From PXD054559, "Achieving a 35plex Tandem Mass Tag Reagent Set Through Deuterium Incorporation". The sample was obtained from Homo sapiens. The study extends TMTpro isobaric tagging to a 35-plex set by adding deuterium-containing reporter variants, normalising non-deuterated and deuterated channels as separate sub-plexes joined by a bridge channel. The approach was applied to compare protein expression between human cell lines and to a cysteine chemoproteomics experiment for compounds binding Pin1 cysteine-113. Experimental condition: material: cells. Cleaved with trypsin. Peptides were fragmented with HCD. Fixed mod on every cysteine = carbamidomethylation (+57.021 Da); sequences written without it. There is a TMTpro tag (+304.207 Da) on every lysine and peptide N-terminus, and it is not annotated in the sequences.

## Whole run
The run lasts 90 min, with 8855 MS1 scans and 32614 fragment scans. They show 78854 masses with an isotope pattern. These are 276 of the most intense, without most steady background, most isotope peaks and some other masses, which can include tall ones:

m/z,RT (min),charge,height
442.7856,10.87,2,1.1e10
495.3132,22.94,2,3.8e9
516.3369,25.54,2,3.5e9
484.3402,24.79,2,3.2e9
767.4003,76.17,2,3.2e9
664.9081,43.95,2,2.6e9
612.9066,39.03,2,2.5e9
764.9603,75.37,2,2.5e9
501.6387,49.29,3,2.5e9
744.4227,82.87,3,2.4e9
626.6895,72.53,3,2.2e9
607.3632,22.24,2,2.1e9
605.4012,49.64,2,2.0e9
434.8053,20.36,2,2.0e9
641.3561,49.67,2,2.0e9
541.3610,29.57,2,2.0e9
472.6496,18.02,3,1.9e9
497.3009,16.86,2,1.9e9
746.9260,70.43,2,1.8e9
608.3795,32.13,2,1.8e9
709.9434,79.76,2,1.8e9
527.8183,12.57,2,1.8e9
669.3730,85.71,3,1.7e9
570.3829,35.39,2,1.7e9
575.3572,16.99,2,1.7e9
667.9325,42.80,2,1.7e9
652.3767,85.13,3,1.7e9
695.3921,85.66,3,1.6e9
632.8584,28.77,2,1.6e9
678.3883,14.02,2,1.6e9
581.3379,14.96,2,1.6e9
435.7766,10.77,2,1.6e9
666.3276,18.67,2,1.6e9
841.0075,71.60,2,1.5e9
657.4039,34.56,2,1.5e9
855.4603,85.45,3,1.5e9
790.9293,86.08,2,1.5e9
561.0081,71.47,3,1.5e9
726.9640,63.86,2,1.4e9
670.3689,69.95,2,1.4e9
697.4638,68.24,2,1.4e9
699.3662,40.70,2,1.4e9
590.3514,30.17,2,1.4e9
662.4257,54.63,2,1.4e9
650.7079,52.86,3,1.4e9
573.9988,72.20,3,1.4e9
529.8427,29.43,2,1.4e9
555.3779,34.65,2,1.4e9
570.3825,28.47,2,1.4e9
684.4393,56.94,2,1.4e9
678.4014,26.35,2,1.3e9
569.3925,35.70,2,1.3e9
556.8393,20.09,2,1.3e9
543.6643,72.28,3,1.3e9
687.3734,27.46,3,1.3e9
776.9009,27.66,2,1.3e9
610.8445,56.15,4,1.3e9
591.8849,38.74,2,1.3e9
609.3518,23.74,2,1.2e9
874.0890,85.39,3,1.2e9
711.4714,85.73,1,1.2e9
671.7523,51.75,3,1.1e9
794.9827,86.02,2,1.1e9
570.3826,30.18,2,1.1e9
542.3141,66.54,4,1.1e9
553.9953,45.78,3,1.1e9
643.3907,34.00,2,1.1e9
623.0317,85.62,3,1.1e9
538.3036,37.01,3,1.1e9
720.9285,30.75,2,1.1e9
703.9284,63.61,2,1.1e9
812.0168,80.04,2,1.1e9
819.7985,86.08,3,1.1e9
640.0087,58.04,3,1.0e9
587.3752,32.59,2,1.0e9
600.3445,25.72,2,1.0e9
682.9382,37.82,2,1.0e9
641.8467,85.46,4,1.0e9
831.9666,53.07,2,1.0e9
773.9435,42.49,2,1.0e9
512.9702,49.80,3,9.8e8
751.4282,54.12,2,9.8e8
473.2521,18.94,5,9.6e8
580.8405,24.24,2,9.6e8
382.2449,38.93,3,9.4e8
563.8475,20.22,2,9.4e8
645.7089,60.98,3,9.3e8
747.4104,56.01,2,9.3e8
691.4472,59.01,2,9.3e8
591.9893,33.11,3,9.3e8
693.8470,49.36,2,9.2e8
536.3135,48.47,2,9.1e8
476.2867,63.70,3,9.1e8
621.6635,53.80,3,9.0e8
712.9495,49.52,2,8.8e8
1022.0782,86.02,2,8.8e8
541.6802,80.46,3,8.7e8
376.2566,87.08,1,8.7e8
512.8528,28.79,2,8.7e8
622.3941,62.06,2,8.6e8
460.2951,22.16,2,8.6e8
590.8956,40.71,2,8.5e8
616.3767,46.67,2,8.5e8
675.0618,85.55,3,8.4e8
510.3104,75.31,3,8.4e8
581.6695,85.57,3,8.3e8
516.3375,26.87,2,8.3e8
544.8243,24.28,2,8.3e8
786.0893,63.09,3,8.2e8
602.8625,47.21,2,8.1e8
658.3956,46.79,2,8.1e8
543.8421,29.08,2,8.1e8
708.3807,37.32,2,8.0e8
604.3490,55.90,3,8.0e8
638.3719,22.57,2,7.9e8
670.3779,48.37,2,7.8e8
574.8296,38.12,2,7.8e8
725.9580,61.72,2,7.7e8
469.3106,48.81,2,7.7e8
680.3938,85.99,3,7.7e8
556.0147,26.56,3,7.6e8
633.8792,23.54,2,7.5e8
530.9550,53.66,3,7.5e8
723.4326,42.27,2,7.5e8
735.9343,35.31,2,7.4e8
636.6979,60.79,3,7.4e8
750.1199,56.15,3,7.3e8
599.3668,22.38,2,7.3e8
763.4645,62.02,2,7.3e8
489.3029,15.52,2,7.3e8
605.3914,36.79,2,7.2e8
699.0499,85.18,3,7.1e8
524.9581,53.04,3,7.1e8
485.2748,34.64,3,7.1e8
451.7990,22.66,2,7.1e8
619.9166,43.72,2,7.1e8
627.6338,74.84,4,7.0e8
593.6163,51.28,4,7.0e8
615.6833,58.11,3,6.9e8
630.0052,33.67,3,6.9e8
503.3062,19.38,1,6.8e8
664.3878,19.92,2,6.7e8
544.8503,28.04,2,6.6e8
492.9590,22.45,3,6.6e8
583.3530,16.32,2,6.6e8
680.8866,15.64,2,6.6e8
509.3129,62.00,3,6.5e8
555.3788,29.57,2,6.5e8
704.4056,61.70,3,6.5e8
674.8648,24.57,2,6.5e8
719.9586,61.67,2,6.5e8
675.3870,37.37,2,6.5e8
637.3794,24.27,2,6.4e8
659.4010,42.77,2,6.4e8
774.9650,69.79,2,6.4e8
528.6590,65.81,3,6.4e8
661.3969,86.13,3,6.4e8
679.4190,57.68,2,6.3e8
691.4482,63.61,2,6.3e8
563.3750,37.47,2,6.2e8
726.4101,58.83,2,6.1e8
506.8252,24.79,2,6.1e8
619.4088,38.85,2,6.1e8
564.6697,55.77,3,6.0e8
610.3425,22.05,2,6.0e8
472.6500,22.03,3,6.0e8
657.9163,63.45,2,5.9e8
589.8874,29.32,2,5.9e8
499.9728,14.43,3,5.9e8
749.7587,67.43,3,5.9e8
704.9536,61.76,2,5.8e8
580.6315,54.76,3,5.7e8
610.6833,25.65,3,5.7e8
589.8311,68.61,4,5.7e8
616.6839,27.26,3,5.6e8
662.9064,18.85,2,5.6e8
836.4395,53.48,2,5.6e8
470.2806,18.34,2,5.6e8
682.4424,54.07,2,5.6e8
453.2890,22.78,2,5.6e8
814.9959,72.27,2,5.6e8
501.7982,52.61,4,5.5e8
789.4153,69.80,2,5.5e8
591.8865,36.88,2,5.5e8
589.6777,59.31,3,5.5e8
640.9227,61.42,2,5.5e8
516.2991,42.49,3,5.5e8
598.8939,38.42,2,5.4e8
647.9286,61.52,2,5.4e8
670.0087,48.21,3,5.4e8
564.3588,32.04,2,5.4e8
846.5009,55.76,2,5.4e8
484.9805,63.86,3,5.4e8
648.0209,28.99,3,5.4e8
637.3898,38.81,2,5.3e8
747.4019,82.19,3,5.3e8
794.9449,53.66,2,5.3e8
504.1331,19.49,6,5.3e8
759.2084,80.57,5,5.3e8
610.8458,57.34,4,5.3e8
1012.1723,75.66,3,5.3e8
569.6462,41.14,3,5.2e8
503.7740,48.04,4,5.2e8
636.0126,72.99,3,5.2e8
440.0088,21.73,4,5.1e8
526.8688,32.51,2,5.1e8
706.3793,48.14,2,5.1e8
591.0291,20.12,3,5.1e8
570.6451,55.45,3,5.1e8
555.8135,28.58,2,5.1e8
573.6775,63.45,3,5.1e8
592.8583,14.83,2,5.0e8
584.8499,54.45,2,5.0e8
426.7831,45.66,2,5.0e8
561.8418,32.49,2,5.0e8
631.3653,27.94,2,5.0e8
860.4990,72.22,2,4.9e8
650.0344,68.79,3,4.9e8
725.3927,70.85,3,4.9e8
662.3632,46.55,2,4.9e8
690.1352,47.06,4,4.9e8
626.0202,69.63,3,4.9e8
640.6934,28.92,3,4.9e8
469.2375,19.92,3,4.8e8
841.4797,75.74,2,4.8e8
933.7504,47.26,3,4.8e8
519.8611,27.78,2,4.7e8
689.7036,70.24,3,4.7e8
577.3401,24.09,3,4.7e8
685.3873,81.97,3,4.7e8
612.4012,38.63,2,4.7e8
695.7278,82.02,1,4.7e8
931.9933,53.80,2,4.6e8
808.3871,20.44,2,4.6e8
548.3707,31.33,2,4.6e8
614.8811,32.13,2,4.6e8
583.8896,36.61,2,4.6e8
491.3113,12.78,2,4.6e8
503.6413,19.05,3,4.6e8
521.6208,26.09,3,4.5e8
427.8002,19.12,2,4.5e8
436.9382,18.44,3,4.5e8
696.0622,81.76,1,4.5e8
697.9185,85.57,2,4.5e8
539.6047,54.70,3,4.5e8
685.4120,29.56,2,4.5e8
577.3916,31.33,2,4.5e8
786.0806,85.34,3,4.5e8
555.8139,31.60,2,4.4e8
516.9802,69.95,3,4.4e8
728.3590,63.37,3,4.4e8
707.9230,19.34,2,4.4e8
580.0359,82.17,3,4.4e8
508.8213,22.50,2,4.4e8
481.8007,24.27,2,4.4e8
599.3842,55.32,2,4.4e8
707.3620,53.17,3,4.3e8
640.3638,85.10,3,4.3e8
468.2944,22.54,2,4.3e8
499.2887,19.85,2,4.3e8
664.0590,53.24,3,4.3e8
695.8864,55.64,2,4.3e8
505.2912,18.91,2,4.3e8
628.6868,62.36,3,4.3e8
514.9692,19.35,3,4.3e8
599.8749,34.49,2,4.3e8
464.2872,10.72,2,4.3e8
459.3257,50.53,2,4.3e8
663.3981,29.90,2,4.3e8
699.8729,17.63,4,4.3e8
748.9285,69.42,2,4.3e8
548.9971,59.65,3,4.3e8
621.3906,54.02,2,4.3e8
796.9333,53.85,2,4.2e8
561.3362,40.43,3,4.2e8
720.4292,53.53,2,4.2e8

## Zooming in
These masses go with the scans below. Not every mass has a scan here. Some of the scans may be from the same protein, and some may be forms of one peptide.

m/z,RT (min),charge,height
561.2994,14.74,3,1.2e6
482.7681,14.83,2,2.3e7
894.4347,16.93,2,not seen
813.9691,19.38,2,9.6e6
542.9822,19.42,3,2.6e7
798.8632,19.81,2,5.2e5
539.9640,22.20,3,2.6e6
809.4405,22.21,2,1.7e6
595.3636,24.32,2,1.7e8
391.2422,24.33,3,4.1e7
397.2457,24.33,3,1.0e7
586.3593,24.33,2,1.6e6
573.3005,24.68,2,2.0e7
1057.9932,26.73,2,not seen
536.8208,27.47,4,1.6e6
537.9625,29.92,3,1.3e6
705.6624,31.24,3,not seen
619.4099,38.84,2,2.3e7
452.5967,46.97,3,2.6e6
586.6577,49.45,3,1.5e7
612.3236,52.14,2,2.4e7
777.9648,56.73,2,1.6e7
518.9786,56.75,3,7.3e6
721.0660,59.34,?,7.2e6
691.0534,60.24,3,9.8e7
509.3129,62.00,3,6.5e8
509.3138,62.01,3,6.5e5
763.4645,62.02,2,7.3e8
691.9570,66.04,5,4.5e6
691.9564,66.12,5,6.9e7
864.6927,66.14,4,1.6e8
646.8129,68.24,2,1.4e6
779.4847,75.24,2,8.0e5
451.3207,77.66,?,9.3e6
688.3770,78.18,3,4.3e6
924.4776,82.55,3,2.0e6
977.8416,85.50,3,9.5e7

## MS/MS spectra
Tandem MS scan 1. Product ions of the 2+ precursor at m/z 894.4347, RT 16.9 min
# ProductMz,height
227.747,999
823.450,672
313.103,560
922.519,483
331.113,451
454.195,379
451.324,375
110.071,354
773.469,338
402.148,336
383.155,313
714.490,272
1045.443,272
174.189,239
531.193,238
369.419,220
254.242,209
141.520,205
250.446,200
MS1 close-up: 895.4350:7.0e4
Interpretation: not identified

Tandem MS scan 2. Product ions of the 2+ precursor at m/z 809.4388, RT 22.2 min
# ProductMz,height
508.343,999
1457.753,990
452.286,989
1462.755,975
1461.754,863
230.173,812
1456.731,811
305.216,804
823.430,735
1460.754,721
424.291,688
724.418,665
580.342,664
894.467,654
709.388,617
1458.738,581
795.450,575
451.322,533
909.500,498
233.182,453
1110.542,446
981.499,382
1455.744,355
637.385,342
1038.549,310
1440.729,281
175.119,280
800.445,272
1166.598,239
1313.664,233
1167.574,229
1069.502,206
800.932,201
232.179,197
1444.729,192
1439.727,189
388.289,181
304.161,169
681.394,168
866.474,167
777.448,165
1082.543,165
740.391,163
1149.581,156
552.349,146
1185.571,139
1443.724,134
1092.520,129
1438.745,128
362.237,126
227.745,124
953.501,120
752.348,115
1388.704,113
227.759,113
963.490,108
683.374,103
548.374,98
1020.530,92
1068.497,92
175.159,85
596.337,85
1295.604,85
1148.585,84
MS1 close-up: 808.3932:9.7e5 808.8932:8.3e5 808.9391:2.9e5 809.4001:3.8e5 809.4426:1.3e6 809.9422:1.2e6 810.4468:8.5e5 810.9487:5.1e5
Interpretation: FQENASEGK
ID confidence: confident, 99%
Source protein: RNA-binding protein 6 (RBM6, P78332)
Peak annotations: whole tag (305.216), a1 (424.291), y1 (451.322), b1 (452.286), y2 (508.343), a2 (552.349), b2 (580.342), y3 (637.385), a3 (681.394), b3 (709.388), y4 (724.418), y5-H2O (777.448), y5 (795.450), parent-H2O++ (800.445), parent-NH3++ (800.932), b4 (823.430), a5 (866.474), b5 (894.467), y6 (909.500), a6 (953.501), b6-H2O (963.490), b6 (981.499), y7-H2O (1020.530), y7 (1038.549), a7 (1082.543), b7-H2O (1092.520), b7 (1110.542), y8-H2O (1148.585), y8-NH3 (1149.581), y8 (1166.598), b8 (1167.574)

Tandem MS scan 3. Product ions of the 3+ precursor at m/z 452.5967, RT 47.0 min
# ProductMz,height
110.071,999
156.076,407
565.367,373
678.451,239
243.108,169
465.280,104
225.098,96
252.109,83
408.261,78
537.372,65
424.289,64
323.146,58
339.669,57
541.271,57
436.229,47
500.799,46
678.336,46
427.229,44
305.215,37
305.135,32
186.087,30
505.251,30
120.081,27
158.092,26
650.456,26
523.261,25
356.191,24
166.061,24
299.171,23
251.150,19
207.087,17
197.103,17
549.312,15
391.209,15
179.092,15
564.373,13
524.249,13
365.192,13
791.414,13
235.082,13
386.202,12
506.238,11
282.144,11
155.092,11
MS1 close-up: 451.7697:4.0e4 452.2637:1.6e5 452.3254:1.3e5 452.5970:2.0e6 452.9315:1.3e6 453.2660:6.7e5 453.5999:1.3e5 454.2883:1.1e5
Interpretation: FIIHNALSH
ID confidence: confident, 99%
Source protein: Calmodulin-regulated spectrin-associated protein 3 (CAMSAP3, Q9P1Y5)
Peak annotations: immonium H (110.071), immonium F (120.081), y1 (156.076), internal NA-CO (158.092), internal NA (186.087), y2-H2O (225.098), y2 (243.108), internal IH (251.150), internal HN (252.109), internal NAL (299.171), whole tag (305.215), internal HNA (323.146), y6++ (339.669), y3 (356.191), internal IHN (365.192), internal NALS (386.202), b4++ (408.261), a1 (424.289), y4 (427.229), internal IHNA (436.229), b5++ (465.280), b6++ (500.799), y5-H2O (523.261), y5-NH3 (524.249), a2 (537.372), y5 (541.271), b2 (565.367), a3 (650.456), y6 (678.336), b3 (678.451), y7 (791.414)

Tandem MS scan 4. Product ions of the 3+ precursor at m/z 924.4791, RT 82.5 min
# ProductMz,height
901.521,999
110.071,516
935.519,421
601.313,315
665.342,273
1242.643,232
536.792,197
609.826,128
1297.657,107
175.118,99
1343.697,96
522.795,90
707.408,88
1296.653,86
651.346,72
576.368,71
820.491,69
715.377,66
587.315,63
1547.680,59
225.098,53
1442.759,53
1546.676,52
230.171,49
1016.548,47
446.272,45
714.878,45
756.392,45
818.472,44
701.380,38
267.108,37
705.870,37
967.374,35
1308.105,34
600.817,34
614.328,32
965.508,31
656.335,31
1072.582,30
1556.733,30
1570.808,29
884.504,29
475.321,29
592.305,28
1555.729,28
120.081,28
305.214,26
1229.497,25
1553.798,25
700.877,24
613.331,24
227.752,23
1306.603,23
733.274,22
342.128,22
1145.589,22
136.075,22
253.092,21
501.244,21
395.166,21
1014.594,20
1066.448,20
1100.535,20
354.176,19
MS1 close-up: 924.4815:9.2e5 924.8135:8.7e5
Interpretation: GLTMLDHEQVTPEDPGAQFLIR
ID confidence: confident, 99%
Source protein: SUMO-activating enzyme subunit 1 (SAE1, Q9UBE0)
Peak annotations: immonium H (110.071), immonium F (120.081), y1 (175.118), internal DH-CO (225.098), internal DH (253.092), internal HE (267.108), whole tag (305.214), internal PED (342.128), internal PGAQ (354.176), internal HEQ (395.166), b2 (475.321), internal PGAQF (501.244), b7++ (536.792), b3 (576.368), b8-H2O++ (592.305), b8++ (601.313), internal PGAQFL (614.328), b9-H2O++ (656.335), b9++ (665.342), b10-H2O++ (705.870), b4 (707.408), b10++ (714.878), b10++ M+1 (715.377), b11-H2O++ (756.392), b5 (820.491), y8-NH3 (884.504), y8 (901.521), b6 (935.519), y9 (1016.548), b7 (1072.582), y10 (1145.589), y11 (1242.643), y12 (1343.697), y13 (1442.759), y14-NH3 (1553.798), y14 (1570.808)

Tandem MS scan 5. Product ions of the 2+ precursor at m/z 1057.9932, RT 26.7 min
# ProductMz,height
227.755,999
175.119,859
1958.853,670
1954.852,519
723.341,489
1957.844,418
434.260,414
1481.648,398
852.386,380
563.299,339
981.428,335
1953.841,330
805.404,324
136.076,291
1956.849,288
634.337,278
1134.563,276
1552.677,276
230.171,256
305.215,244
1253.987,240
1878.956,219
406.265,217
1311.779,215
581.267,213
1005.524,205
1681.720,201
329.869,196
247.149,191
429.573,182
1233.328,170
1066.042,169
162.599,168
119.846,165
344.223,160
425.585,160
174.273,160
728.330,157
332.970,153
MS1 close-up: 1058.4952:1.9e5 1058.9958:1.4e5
Interpretation: EEAGGGISEEEAAQYDR
ID confidence: confident, 99%
Source protein: SUMO-activating enzyme subunit 1 (SAE1, Q9UBE0)
Peak annotations: immonium Y (136.076), y1 (175.119), whole tag (305.215), a1 (406.265), b1 (434.260), b2 (563.299), y4 (581.267), b3 (634.337), y6 (723.341), b6 (805.404), y7 (852.386), y8 (981.428), b8 (1005.524), b9 (1134.563), y14 (1481.648), y15 (1552.677), y16 (1681.720)

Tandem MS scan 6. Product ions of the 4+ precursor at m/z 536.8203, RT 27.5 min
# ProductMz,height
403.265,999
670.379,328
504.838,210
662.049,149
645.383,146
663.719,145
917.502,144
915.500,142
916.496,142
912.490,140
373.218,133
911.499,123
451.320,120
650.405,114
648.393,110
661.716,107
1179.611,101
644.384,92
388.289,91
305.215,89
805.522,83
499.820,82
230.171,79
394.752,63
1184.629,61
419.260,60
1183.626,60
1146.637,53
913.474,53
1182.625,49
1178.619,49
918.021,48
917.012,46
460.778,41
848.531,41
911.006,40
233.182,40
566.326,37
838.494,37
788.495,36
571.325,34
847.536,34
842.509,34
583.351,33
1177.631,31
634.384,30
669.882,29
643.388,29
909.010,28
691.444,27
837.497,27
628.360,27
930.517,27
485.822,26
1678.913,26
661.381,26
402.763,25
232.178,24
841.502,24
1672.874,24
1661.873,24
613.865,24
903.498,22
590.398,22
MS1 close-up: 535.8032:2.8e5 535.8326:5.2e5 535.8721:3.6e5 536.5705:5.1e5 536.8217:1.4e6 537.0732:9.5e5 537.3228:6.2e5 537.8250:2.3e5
Interpretation: NFKPEDPTRK
ID confidence: confident, 99%
Source protein: Dynamin-3 (DNM3, Q9UQ16)
Peak annotations: whole tag (305.215), y4-NH3++ (394.752), y4++ (403.265), b1 (419.260), y1 (451.320), y5++ (460.778), b3++ (499.820), b2 (566.326), y2-NH3 (590.398), b6++ (670.379), y3-NH3 (691.444), y4-NH3 (788.495), y4 (805.522), y7 (1146.637)

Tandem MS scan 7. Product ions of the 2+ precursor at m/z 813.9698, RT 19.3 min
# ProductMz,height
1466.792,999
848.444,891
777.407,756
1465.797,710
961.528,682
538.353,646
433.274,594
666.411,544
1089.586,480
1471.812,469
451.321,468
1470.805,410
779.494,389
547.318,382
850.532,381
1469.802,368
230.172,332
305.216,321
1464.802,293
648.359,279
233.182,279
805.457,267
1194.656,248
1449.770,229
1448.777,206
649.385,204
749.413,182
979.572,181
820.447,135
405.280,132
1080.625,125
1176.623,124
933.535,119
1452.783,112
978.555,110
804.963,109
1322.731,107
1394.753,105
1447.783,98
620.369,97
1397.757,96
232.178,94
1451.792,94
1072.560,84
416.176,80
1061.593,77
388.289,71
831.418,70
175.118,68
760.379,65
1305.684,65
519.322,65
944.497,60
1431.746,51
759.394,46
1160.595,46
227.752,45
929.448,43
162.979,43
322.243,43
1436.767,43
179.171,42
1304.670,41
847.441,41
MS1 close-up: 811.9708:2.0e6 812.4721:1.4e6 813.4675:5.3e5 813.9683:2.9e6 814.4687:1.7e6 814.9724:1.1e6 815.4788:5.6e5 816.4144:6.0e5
Interpretation: QNTEALQSK
ID confidence: confident, 99%
Source protein: 2,4-dienoyl-CoA reductase [(3E)-enoyl-CoA-producing], mitochondrial (DECR1, Q16698)
Peak annotations: whole tag (305.216), a1 (405.280), internal NTEA (416.176), b1 (433.274), y1 (451.321), a2 (519.322), y2 (538.353), b2 (547.318), a3 (620.369), b3 (648.359), y3-NH3 (649.385), y3 (666.411), a4 (749.413), b4-H2O (759.394), b4-NH3 (760.379), b4 (777.407), y4 (779.494), parent-H2O++ (804.963), parent-NH3++ (805.457), a5 (820.447), b5-NH3 (831.418), b5 (848.444), y5 (850.532), a6 (933.535), b6-NH3 (944.497), b6 (961.528), y6 (979.572), a7 (1061.593), b7-NH3 (1072.560), y7 (1080.625), b7 (1089.586), b8 (1176.623), y8 (1194.656)

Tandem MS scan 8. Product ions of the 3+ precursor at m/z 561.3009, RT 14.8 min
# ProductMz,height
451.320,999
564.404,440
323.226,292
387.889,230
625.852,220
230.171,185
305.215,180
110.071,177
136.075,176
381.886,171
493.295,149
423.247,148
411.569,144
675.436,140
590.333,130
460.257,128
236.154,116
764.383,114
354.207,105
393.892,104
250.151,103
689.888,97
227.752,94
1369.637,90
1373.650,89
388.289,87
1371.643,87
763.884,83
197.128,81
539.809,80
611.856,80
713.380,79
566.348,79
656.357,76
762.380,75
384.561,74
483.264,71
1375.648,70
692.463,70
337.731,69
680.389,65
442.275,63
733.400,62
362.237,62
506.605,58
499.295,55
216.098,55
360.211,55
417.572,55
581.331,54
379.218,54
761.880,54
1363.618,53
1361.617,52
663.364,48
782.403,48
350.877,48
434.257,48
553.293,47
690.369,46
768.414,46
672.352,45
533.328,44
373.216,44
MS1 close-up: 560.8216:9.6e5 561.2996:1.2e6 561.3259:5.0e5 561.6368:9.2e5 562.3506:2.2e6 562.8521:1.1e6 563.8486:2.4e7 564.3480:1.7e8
Interpretation: STYGSTTNDK
ID confidence: confident, 99%
Source protein: Protein FAM161A (FAM161A, Q3B820)
Peak annotations: immonium Y (136.075), whole tag (305.215), y1 (451.320), b2 (493.295), y2 (566.348), b3 (656.357), y3-NH3 (663.364), y3 (680.389), b4 (713.380), b5-H2O (782.403)

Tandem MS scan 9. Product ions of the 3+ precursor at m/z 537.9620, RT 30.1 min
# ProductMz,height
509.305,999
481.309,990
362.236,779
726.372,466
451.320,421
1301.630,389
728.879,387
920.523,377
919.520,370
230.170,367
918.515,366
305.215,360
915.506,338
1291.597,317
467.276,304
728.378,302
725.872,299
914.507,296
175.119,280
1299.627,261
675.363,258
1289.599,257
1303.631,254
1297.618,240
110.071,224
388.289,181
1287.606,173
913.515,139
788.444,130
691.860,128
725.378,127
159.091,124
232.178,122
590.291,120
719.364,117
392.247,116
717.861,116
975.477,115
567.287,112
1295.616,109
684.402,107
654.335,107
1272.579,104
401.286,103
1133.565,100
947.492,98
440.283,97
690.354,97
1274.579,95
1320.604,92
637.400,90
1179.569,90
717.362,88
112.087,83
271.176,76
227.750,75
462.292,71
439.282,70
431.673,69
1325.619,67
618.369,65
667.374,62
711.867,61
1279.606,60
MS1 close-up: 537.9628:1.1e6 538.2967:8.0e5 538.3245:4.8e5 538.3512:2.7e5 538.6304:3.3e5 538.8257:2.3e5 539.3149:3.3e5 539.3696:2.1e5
Interpretation: unknown

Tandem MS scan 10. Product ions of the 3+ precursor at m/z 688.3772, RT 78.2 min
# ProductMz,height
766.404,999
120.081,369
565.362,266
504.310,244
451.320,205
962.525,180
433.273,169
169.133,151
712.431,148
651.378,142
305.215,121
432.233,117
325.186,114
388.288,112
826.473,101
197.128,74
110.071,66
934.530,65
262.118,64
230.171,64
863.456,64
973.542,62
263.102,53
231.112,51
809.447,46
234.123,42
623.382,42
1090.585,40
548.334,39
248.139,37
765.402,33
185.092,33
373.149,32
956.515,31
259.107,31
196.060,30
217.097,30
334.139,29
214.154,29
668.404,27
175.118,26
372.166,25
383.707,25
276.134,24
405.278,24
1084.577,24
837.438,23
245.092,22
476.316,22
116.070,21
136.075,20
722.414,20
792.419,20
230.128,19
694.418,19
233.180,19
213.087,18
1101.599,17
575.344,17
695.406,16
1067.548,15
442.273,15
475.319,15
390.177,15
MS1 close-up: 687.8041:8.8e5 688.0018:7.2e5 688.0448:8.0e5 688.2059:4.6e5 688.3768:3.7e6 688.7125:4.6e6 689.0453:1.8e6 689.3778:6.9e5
Interpretation: QAFDPVQFNFNK
ID confidence: confident, 99%
Source protein: GDP-D-glucose phosphorylase 1 (GDPGP1, Q6ZNW5)
Peak annotations: immonium F (120.081), internal PV-CO (169.133), internal DP-CO (185.092), internal PV (197.128), internal DP (213.087), internal FN-CO (234.123), internal QF-CO (248.139), internal FN (262.118), internal FD (263.102), internal QF (276.134), whole tag (305.215), internal PVQ (325.186), internal AFD (334.139), internal QFN (390.177), a1 (405.278), b1 (433.273), y1 (451.320), a2 (476.316), b2 (504.310), y2-NH3 (548.334), y2 (565.362), a3 (623.382), b3 (651.378), y3-H2O (694.418), y3-NH3 (695.406), y3 (712.431), b4 (766.404), y4-NH3 (809.447), y4 (826.473), b5 (863.456), a6 (934.530), y5-NH3 (956.515), b6 (962.525), y5 (973.542), y6-NH3 (1084.577), b7 (1090.585), y6 (1101.599)

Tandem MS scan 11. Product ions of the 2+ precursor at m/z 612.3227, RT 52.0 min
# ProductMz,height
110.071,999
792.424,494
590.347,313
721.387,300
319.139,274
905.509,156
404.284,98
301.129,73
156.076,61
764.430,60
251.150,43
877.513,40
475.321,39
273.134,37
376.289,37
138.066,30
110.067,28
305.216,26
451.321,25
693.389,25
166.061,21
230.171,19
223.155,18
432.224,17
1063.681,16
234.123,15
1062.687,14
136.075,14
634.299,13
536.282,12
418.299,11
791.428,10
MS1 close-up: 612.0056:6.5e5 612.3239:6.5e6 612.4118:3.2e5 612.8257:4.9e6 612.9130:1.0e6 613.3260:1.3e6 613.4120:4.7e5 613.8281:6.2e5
Interpretation: VADMALHY
ID confidence: confident, 99%
Source protein: T-complex protein 1 subunit theta (CCT8, P50990)
Peak annotations: immonium H (110.071), immonium Y (136.075), internal LH-CO (223.155), internal LH (251.150), y2-H2O (301.129), whole tag (305.216), y2 (319.139), a1 (376.289), b1 (404.284), y3 (432.224), b2 (475.321), b3 (590.347), y5 (634.299), a4 (693.389), b4 (721.387), a5 (764.430), b5 (792.424), a6 (877.513), b6 (905.509)

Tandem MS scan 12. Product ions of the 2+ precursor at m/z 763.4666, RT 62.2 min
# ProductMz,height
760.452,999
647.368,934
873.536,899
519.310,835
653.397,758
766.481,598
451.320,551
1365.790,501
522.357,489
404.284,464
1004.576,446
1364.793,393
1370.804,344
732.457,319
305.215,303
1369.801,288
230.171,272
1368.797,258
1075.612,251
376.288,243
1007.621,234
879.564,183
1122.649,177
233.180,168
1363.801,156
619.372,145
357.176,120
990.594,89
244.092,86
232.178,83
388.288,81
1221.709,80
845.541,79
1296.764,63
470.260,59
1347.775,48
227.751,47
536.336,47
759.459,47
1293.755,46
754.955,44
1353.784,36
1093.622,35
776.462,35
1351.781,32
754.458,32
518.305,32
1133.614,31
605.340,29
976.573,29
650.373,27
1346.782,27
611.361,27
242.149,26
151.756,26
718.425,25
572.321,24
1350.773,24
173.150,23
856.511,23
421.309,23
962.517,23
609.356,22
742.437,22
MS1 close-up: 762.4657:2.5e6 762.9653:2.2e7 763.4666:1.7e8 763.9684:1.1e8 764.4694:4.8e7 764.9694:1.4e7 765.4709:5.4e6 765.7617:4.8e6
Interpretation: VDQIIMAK
ID confidence: confident, 99%
Source protein: T-complex protein 1 subunit theta (CCT8, P50990)
Peak annotations: internal QI (242.149), internal DQ (244.092), whole tag (305.215), internal DQI (357.176), a1 (376.288), b1 (404.284), y1 (451.320), internal DQII (470.260), b2 (519.310), y2 (522.357), a3 (619.372), b3 (647.368), y3 (653.397), a4 (732.457), b4-H2O (742.437), parent-H2O++ (754.458), parent-NH3++ (754.955), b4 (760.452), y4 (766.481), a5 (845.541), b5-NH3 (856.511), b5 (873.536), y5 (879.564), y6-NH3 (990.594), b6 (1004.576), y6 (1007.621), b7 (1075.612), y7 (1122.649)

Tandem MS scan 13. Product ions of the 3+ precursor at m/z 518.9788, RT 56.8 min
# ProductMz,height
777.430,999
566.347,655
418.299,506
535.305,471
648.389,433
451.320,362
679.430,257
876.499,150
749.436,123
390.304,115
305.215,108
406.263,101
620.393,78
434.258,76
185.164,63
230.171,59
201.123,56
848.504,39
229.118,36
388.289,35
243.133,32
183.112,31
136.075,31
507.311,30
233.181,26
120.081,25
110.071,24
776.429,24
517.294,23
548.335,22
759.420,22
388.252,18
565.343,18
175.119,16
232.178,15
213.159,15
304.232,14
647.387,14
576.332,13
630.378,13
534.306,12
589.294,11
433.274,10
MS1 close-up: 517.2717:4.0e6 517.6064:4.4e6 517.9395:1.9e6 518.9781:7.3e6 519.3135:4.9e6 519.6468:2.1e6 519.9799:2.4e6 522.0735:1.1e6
Interpretation: TELEVLDK
ID confidence: confident, 99%
Source protein: Intersectin-2 (ITSN2, Q9NZM3)
Peak annotations: internal VL-CO (185.164), internal EV-CO (201.123), internal VL (213.159), internal EV (229.118), internal EL (243.133), whole tag (305.215), b1 (406.263), y1 (451.320), a2 (507.311), b2-H2O (517.294), b2 (535.305), y2-H2O (548.335), y2 (566.347), a3 (620.393), b3-H2O (630.378), b3 (648.389), y3 (679.430), a4 (749.436), b4-H2O (759.420), b4 (777.430), a5 (848.504), b5 (876.499)

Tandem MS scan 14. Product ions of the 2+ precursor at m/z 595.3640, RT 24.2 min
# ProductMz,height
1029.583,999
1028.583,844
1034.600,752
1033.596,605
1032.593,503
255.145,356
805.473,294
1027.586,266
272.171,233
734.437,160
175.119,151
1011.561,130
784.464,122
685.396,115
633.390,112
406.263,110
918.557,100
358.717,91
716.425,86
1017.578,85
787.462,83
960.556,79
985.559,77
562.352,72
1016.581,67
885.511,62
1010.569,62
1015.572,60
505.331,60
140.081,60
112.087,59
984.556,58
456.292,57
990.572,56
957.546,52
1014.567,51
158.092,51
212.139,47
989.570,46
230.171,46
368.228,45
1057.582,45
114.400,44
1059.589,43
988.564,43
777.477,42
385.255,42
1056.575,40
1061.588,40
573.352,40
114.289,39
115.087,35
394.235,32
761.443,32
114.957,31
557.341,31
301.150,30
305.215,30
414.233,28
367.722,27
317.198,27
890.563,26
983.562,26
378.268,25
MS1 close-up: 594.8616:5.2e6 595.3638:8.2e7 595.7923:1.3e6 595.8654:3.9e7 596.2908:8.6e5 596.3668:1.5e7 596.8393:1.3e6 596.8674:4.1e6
Interpretation: TVGATALPR
ID confidence: confident, 99%
Source protein: T-complex protein 1 subunit theta (CCT8, P50990)
Peak annotations: immonium R-NH3 (112.087), y1-NH3 (158.092), y1 (175.119), y2-NH3 (255.145), y2 (272.171), internal GATA (301.150), whole tag (305.215), y3-NH3 (368.228), a1 (378.268), y3 (385.255), b1 (406.263), y4 (456.292), b2 (505.331), y5 (557.341), b3 (562.352), b4 (633.390), y7 (685.396), b5-H2O (716.425), b5 (734.437), a6 (777.477), y8 (784.464), b6-H2O (787.462), b6 (805.473), a7 (890.563), b7 (918.557)

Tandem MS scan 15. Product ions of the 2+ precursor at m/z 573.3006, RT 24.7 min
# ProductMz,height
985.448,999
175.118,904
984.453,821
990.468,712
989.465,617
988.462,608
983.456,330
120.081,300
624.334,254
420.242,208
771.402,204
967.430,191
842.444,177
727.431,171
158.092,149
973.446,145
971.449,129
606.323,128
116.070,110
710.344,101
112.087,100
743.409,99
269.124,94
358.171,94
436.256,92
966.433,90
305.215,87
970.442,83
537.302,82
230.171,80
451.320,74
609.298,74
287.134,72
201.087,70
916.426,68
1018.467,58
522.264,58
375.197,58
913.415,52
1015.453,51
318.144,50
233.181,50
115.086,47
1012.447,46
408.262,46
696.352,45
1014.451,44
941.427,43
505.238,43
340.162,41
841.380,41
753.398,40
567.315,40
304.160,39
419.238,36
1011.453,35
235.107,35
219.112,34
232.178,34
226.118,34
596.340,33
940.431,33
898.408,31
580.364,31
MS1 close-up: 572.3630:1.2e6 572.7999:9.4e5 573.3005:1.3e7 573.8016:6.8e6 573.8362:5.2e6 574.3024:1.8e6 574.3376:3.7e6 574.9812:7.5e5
Interpretation: MTSFAER
ID confidence: confident, 99%
Source protein: Calmodulin-regulated spectrin-associated protein 3 (CAMSAP3, Q9P1Y5) (or a close relative)
Peak annotations: immonium R-NH3 (112.087), immonium F (120.081), y1-NH3 (158.092), y1 (175.118), y2-NH3 (287.134), y2 (304.160), whole tag (305.215), y3-NH3 (358.171), y3 (375.197), a1 (408.262), b1 (436.256), y4-NH3 (505.238), y4 (522.264), b2 (537.302), a3 (596.340), b3-H2O (606.323), y5 (609.298), b3 (624.334), y6 (710.344), a4 (743.409), b4-H2O (753.398), b4 (771.402), b5 (842.444)

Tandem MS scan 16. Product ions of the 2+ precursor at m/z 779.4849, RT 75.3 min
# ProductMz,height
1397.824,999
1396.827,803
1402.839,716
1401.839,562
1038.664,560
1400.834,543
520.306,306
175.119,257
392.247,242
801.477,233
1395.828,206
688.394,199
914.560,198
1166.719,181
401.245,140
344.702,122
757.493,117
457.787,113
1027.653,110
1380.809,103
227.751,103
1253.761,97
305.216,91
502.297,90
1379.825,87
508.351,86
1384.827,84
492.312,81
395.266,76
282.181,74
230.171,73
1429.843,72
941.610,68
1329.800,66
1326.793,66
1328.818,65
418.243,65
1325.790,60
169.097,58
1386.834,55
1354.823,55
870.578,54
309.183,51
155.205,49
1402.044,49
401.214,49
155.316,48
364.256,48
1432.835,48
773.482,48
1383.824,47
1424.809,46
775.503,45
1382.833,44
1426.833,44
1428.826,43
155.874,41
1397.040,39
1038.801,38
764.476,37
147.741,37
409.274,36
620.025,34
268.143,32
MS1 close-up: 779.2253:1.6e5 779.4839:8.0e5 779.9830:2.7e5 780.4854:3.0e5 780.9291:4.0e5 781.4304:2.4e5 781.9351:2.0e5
Interpretation: SQPAILLLTAAR
ID confidence: confident, 99%
Source protein: Torsin-1A-interacting protein 1 (TOR1AIP1, Q5JTV8)
Peak annotations: y1 (175.119), internal PAI (282.181), whole tag (305.216), a1 (364.256), b1 (392.247), internal PAIL (395.266), y4-NH3 (401.214), y4 (418.243), a2 (492.312), b2-H2O (502.297), internal PAILL (508.351), b2 (520.306), b4 (688.394), y7 (757.493), a5 (773.482), b5 (801.477), y8 (870.578), b6 (914.560), y9 (941.610), b7 (1027.653), y10 (1038.664), y11 (1166.719)

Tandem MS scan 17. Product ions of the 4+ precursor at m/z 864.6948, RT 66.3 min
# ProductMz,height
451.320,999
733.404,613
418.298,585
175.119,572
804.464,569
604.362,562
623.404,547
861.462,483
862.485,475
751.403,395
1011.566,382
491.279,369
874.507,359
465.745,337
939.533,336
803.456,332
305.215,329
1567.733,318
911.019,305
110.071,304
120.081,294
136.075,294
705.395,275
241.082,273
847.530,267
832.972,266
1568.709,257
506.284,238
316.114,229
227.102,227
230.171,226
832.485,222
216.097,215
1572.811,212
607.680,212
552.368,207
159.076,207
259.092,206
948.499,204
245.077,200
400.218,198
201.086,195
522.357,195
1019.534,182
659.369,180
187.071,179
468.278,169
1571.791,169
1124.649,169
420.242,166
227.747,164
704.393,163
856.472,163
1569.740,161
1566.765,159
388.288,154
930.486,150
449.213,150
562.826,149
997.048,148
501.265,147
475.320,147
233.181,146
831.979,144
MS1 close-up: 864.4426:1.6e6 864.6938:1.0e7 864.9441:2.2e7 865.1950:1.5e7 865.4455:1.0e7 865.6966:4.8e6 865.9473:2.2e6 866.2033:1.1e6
Interpretation: IGEEQSAEDAEDGPPELLFIHGGHTAK
ID confidence: confident, 99%
Source protein: Histone-binding protein RBBP7 (RBBP7, Q16576)
Peak annotations: immonium H (110.071), immonium F (120.081), internal SA (159.076), internal GE (187.071), internal AE (201.086), internal QS (216.097), internal PE (227.102), internal EE-H2O (241.082), internal ED (245.077), internal EE (259.092), whole tag (305.215), internal GEE (316.114), b1 (418.298), y1 (451.320), b2 (475.320), y7++ (506.284), y2 (522.357), y8++ (562.826), b3 (604.362), y14+++ (607.680), y3 (623.404), b4 (733.404), b5 (861.462), y6 (874.507), y14++ (911.019), b6-H2O (930.486), y15++ (939.533), b6 (948.499), y16++ (997.048), y7 (1011.566), b7 (1019.534), y8 (1124.649)

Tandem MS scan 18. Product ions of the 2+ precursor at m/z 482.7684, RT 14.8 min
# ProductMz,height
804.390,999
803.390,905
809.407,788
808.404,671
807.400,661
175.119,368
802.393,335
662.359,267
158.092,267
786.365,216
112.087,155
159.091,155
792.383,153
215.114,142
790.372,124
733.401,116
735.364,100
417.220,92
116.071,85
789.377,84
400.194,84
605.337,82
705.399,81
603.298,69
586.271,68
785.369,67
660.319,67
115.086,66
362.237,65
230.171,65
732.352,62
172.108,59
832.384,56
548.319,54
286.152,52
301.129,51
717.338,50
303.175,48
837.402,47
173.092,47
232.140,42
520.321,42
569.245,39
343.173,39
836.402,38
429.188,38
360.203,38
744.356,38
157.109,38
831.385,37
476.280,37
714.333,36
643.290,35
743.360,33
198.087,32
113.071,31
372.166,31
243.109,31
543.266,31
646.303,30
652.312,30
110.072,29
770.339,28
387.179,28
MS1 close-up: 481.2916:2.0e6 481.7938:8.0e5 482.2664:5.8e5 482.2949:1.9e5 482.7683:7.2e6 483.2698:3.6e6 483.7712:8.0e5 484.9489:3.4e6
Interpretation: GWGGAGR
ID confidence: confident, 99%
Source protein: Isoform 2 of Ribonucleoprotein PTB-binding 1 (RAVER1, Q8IY67-2)
Peak annotations: immonium R-NH3 (112.087), y1-H2O (157.109), y1-NH3 (158.092), immonium W (159.091), y1 (175.119), y2-NH3 (215.114), y2 (232.140), internal GGAG (243.109), y3-NH3 (286.152), internal WGG (301.129), y3 (303.175), y4-NH3 (343.173), y4 (360.203), b1 (362.237), internal WGGA (372.166), y5-NH3 (400.194), y5 (417.220), a2 (520.321), b2 (548.319), y6-NH3 (586.271), y6 (603.298), b3 (605.337), b4 (662.359), a5 (705.399), b5 (733.401)

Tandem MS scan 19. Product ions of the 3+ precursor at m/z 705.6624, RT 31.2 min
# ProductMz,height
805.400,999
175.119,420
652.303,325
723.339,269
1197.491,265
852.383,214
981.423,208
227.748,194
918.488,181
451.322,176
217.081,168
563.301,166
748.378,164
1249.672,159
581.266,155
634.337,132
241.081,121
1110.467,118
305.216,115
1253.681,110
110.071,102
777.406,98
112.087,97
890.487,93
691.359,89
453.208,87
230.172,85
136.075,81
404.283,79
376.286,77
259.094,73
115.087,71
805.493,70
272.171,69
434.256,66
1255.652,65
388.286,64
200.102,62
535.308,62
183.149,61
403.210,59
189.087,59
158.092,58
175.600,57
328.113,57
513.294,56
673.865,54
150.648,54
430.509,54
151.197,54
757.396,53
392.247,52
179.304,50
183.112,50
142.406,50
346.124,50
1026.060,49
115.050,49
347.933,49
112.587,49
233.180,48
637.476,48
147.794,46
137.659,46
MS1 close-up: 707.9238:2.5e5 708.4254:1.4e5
Same neutral mass as scan 5, at another charge, but 5 min later. The peaks in common include scan 5's b2, b3, b6, y1, y4, y6, y7 and y8.
Interpretation: EEAGGGISEEEAAQYDR
ID confidence: confident, 99%
Source protein: SUMO-activating enzyme subunit 1 (SAE1, Q9UBE0)
Peak annotations: immonium R-NH3 (112.087), internal GG (115.050), immonium Y (136.075), y1-NH3 (158.092), y1 (175.119), internal SE-CO (189.087), internal AQ (200.102), internal SE (217.081), internal EE-H2O (241.081), internal EE (259.094), whole tag (305.216), internal SEE-H2O (328.113), internal SEE (346.124), b1 (434.256), y3 (453.208), a2 (535.308), b2 (563.301), y4 (581.266), b3 (634.337), y5 (652.303), b4 (691.359), y6 (723.339), b5 (748.378), a6 (777.406), b6 (805.400), y7 (852.383), a7 (890.487), b7 (918.488), y8 (981.423), y9 (1110.467), y10 (1197.491)

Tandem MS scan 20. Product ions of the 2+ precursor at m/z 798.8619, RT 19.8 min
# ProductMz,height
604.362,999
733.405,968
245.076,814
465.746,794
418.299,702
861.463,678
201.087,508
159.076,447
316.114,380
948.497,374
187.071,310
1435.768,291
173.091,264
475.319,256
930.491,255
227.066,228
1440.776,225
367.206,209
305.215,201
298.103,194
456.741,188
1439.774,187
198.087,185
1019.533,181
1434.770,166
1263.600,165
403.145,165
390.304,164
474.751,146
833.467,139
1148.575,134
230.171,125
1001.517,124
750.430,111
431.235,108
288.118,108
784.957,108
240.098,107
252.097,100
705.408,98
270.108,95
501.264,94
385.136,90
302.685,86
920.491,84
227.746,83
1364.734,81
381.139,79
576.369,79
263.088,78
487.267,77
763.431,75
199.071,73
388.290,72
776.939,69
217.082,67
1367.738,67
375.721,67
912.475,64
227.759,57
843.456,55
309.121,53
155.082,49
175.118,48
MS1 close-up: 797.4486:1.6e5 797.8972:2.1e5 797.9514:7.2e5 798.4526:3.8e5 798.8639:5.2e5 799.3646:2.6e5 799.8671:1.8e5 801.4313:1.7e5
Against scan 17, this peptide measures about 1859.04 Da lighter. Recurring here: scan 17's b1, b2, b3, b4, b5, b6 and b7.
Interpretation: IGEEQSAEDAED
ID confidence: confident, 99%
Source protein: Histone-binding protein RBBP7 (RBBP7, Q16576)
Peak annotations: internal SA (159.076), internal AE-CO (173.091), internal GE (187.071), internal AE (201.087), y2-H2O (245.076), y2 (263.088), internal SAE-H2O (270.108), internal SAE (288.118), whole tag (305.215), y3-H2O (316.114), a1 (390.304), internal SAED (403.145), b1 (418.299), b2 (475.319), a3 (576.369), b3 (604.362), a4 (705.408), b4 (733.405), a5 (833.467), b5-H2O (843.456), b5 (861.463), b6-H2O (930.491), b6 (948.497), b7-H2O (1001.517), b7 (1019.533), b8 (1148.575), b9 (1263.600)

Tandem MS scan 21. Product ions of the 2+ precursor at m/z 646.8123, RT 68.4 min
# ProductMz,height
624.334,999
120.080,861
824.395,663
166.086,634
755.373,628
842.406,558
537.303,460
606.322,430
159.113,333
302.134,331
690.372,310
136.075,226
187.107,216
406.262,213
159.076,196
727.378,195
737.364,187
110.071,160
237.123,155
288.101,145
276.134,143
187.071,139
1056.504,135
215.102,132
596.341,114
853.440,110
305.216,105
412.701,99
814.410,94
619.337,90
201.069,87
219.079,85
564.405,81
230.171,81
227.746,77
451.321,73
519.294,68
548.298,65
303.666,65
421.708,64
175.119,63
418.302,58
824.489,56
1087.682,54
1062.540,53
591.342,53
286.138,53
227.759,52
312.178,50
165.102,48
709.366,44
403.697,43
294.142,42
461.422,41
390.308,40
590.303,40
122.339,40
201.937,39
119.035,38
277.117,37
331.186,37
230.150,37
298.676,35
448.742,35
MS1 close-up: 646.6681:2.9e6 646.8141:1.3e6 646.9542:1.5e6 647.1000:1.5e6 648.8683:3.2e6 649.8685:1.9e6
Interpretation: TMSMSVDAF
ID confidence: confident, 99%
Source protein: Calmodulin-regulated spectrin-associated protein 3 (CAMSAP3, Q9P1Y5)
Peak annotations: immonium F (120.080), internal DA-CO (159.076), internal SV-CO (159.113), y1 (166.086), internal DA (187.071), internal SV (187.107), internal MS-H2O (201.069), internal VD (215.102), internal MS (219.079), y2 (237.123), internal VDA (286.138), internal SVD (302.134), whole tag (305.216), b1 (406.262), b2-H2O (519.294), b2 (537.303), a3 (596.341), b3-H2O (606.322), b3 (624.334), a4 (727.378), b4-H2O (737.364), b4 (755.373), a5 (814.410), b5-H2O (824.395), b5 (842.406), b7 (1056.504)

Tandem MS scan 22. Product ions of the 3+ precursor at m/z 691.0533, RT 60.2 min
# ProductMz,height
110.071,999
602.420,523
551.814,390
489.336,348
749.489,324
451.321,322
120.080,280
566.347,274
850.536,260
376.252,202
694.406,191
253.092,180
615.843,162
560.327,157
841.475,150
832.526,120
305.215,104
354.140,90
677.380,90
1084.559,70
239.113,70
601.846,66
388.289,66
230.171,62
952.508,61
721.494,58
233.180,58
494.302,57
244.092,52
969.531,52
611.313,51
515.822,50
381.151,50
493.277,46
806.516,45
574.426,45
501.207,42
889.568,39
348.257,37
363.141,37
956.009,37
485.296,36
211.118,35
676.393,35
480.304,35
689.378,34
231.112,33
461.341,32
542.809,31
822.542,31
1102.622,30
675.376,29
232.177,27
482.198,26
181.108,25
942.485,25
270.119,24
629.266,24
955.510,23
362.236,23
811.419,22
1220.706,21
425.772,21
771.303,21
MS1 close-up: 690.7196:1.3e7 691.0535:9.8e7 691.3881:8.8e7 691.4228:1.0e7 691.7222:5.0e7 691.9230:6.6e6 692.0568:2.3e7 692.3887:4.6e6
Interpretation: no confident match

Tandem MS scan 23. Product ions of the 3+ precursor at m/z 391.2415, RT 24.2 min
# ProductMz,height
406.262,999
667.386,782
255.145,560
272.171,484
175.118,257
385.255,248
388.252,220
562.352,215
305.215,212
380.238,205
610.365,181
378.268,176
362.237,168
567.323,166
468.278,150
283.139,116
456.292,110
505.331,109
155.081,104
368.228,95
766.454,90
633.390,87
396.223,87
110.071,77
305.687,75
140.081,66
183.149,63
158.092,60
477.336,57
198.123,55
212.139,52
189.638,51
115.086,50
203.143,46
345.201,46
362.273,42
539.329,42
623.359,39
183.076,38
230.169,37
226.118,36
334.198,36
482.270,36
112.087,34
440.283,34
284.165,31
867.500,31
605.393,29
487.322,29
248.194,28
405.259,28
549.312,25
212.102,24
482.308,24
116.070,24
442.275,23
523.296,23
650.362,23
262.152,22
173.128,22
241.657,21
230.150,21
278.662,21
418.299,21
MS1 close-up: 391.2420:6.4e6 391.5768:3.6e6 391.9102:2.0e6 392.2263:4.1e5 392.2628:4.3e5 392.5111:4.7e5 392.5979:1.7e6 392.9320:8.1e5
Relative to scan 14, this peptide measures about 18.01 Da lighter. Shared peaks include that scan's b1, b2, b3, b4, y1, y2, y3 and y4. Moved by the same mass: that scan's y5 to 539.329, y7 to 667.386, y8 to 766.454.
Interpretation: TVGAT(-18.01)ALPR
ID confidence: probable, 90%
Source protein: T-complex protein 1 subunit theta (CCT8, P50990)
Peak annotations: immonium R-NH3 (112.087), internal AT(-18.01) (155.081), y1-NH3 (158.092), y1 (175.118), internal GAT(-18.01) (212.102), internal AT(-18.01)A (226.118), y2-NH3 (255.145), y2 (272.171), internal GAT(-18.01)A (283.139), whole tag (305.215), y6++ (305.687), y7++ (334.198), y3-NH3 (368.228), a1 (378.268), y3 (385.255), b1 (406.262), y4 (456.292), a2 (477.336), b2-H2O (487.322), b2 (505.331), y5 (539.329), b3 (562.352), a4 (605.393), y6 (610.365), b4 (633.390), y7-NH3 (650.362), y7 (667.386), y8 (766.454)

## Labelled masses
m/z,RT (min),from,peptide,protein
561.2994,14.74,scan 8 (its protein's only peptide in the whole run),STYGSTTNDK,FAM161A (rests on one peptide)
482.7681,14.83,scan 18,GWGGAGR,RAVER1
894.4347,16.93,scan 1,no label,-
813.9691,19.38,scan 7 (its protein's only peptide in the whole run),QNTEALQSK,DECR1 (rests on one peptide)
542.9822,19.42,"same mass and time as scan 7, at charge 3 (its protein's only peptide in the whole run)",QNTEALQSK,DECR1 (rests on one peptide)
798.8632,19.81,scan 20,IGEEQSAEDAED,RBBP7
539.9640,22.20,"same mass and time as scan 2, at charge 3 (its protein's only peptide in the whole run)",FQENASEGK,RBM6 (rests on one peptide)
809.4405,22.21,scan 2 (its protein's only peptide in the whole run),FQENASEGK,RBM6 (rests on one peptide)
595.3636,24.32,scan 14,TVGATALPR,CCT8
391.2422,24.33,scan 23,TVGAT(-18.01)ALPR,CCT8
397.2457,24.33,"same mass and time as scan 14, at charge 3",TVGATALPR,CCT8
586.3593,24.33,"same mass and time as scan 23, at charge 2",TVGAT(-18.01)ALPR,CCT8
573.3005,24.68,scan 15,MTSFAER,CAMSAP3 (or a close relative)
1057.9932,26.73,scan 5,EEAGGGISEEEAAQYDR,SAE1
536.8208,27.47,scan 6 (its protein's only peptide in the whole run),NFKPEDPTRK,DNM3 (rests on one peptide)
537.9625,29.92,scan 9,no label,-
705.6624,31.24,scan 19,EEAGGGISEEEAAQYDR,SAE1
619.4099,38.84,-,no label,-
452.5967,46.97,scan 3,FIIHNALSH,CAMSAP3
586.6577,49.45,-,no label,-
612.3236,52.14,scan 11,VADMALHY,CCT8
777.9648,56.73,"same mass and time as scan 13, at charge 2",TELEVLDK,ITSN2
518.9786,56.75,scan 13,TELEVLDK,ITSN2
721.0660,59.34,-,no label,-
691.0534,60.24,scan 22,no label,-
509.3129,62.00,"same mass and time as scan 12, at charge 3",VDQIIMAK,CCT8
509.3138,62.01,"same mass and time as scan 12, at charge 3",VDQIIMAK,CCT8
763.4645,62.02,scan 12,VDQIIMAK,CCT8
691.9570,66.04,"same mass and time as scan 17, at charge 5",IGEEQSAEDAEDGPPELLFIHGGHTAK,RBBP7
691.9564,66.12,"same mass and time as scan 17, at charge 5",IGEEQSAEDAEDGPPELLFIHGGHTAK,RBBP7
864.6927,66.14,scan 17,IGEEQSAEDAEDGPPELLFIHGGHTAK,RBBP7
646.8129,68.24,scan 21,TMSMSVDAF,CAMSAP3
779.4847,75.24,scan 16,SQPAILLLTAAR,TOR1AIP1
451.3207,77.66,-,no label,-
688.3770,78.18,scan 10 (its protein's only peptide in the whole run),QAFDPVQFNFNK,GDPGP1 (rests on one peptide)
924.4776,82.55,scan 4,GLTMLDHEQVTPEDPGAQFLIR,SAE1
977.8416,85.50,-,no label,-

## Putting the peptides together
- Scans 3, 15 and 21: 3 peptides of Calmodulin-regulated spectrin-associated protein 3 (CAMSAP3, Q9P1Y5). These scans cover residues 564-570, 1123-1131 and 1218-1226 of its 1249 residues. 1 of the peptides could also come from a close relative.
- Scans 4, 5 and 19: 2 peptides of SUMO-activating enzyme subunit 1 (SAE1, Q9UBE0). These scans cover residues 5-21 and 62-83 of its 346 residues.
- Scans 11, 12, 14 and 23: 3 peptides of T-complex protein 1 subunit theta (CCT8, P50990). These scans cover residues 297-304, 327-335 and 521-528 of its 548 residues.
- Scans 17 and 20: 2 peptides of Histone-binding protein RBBP7 (RBBP7, Q16576). These scans cover residues 349-375 of its 425 residues.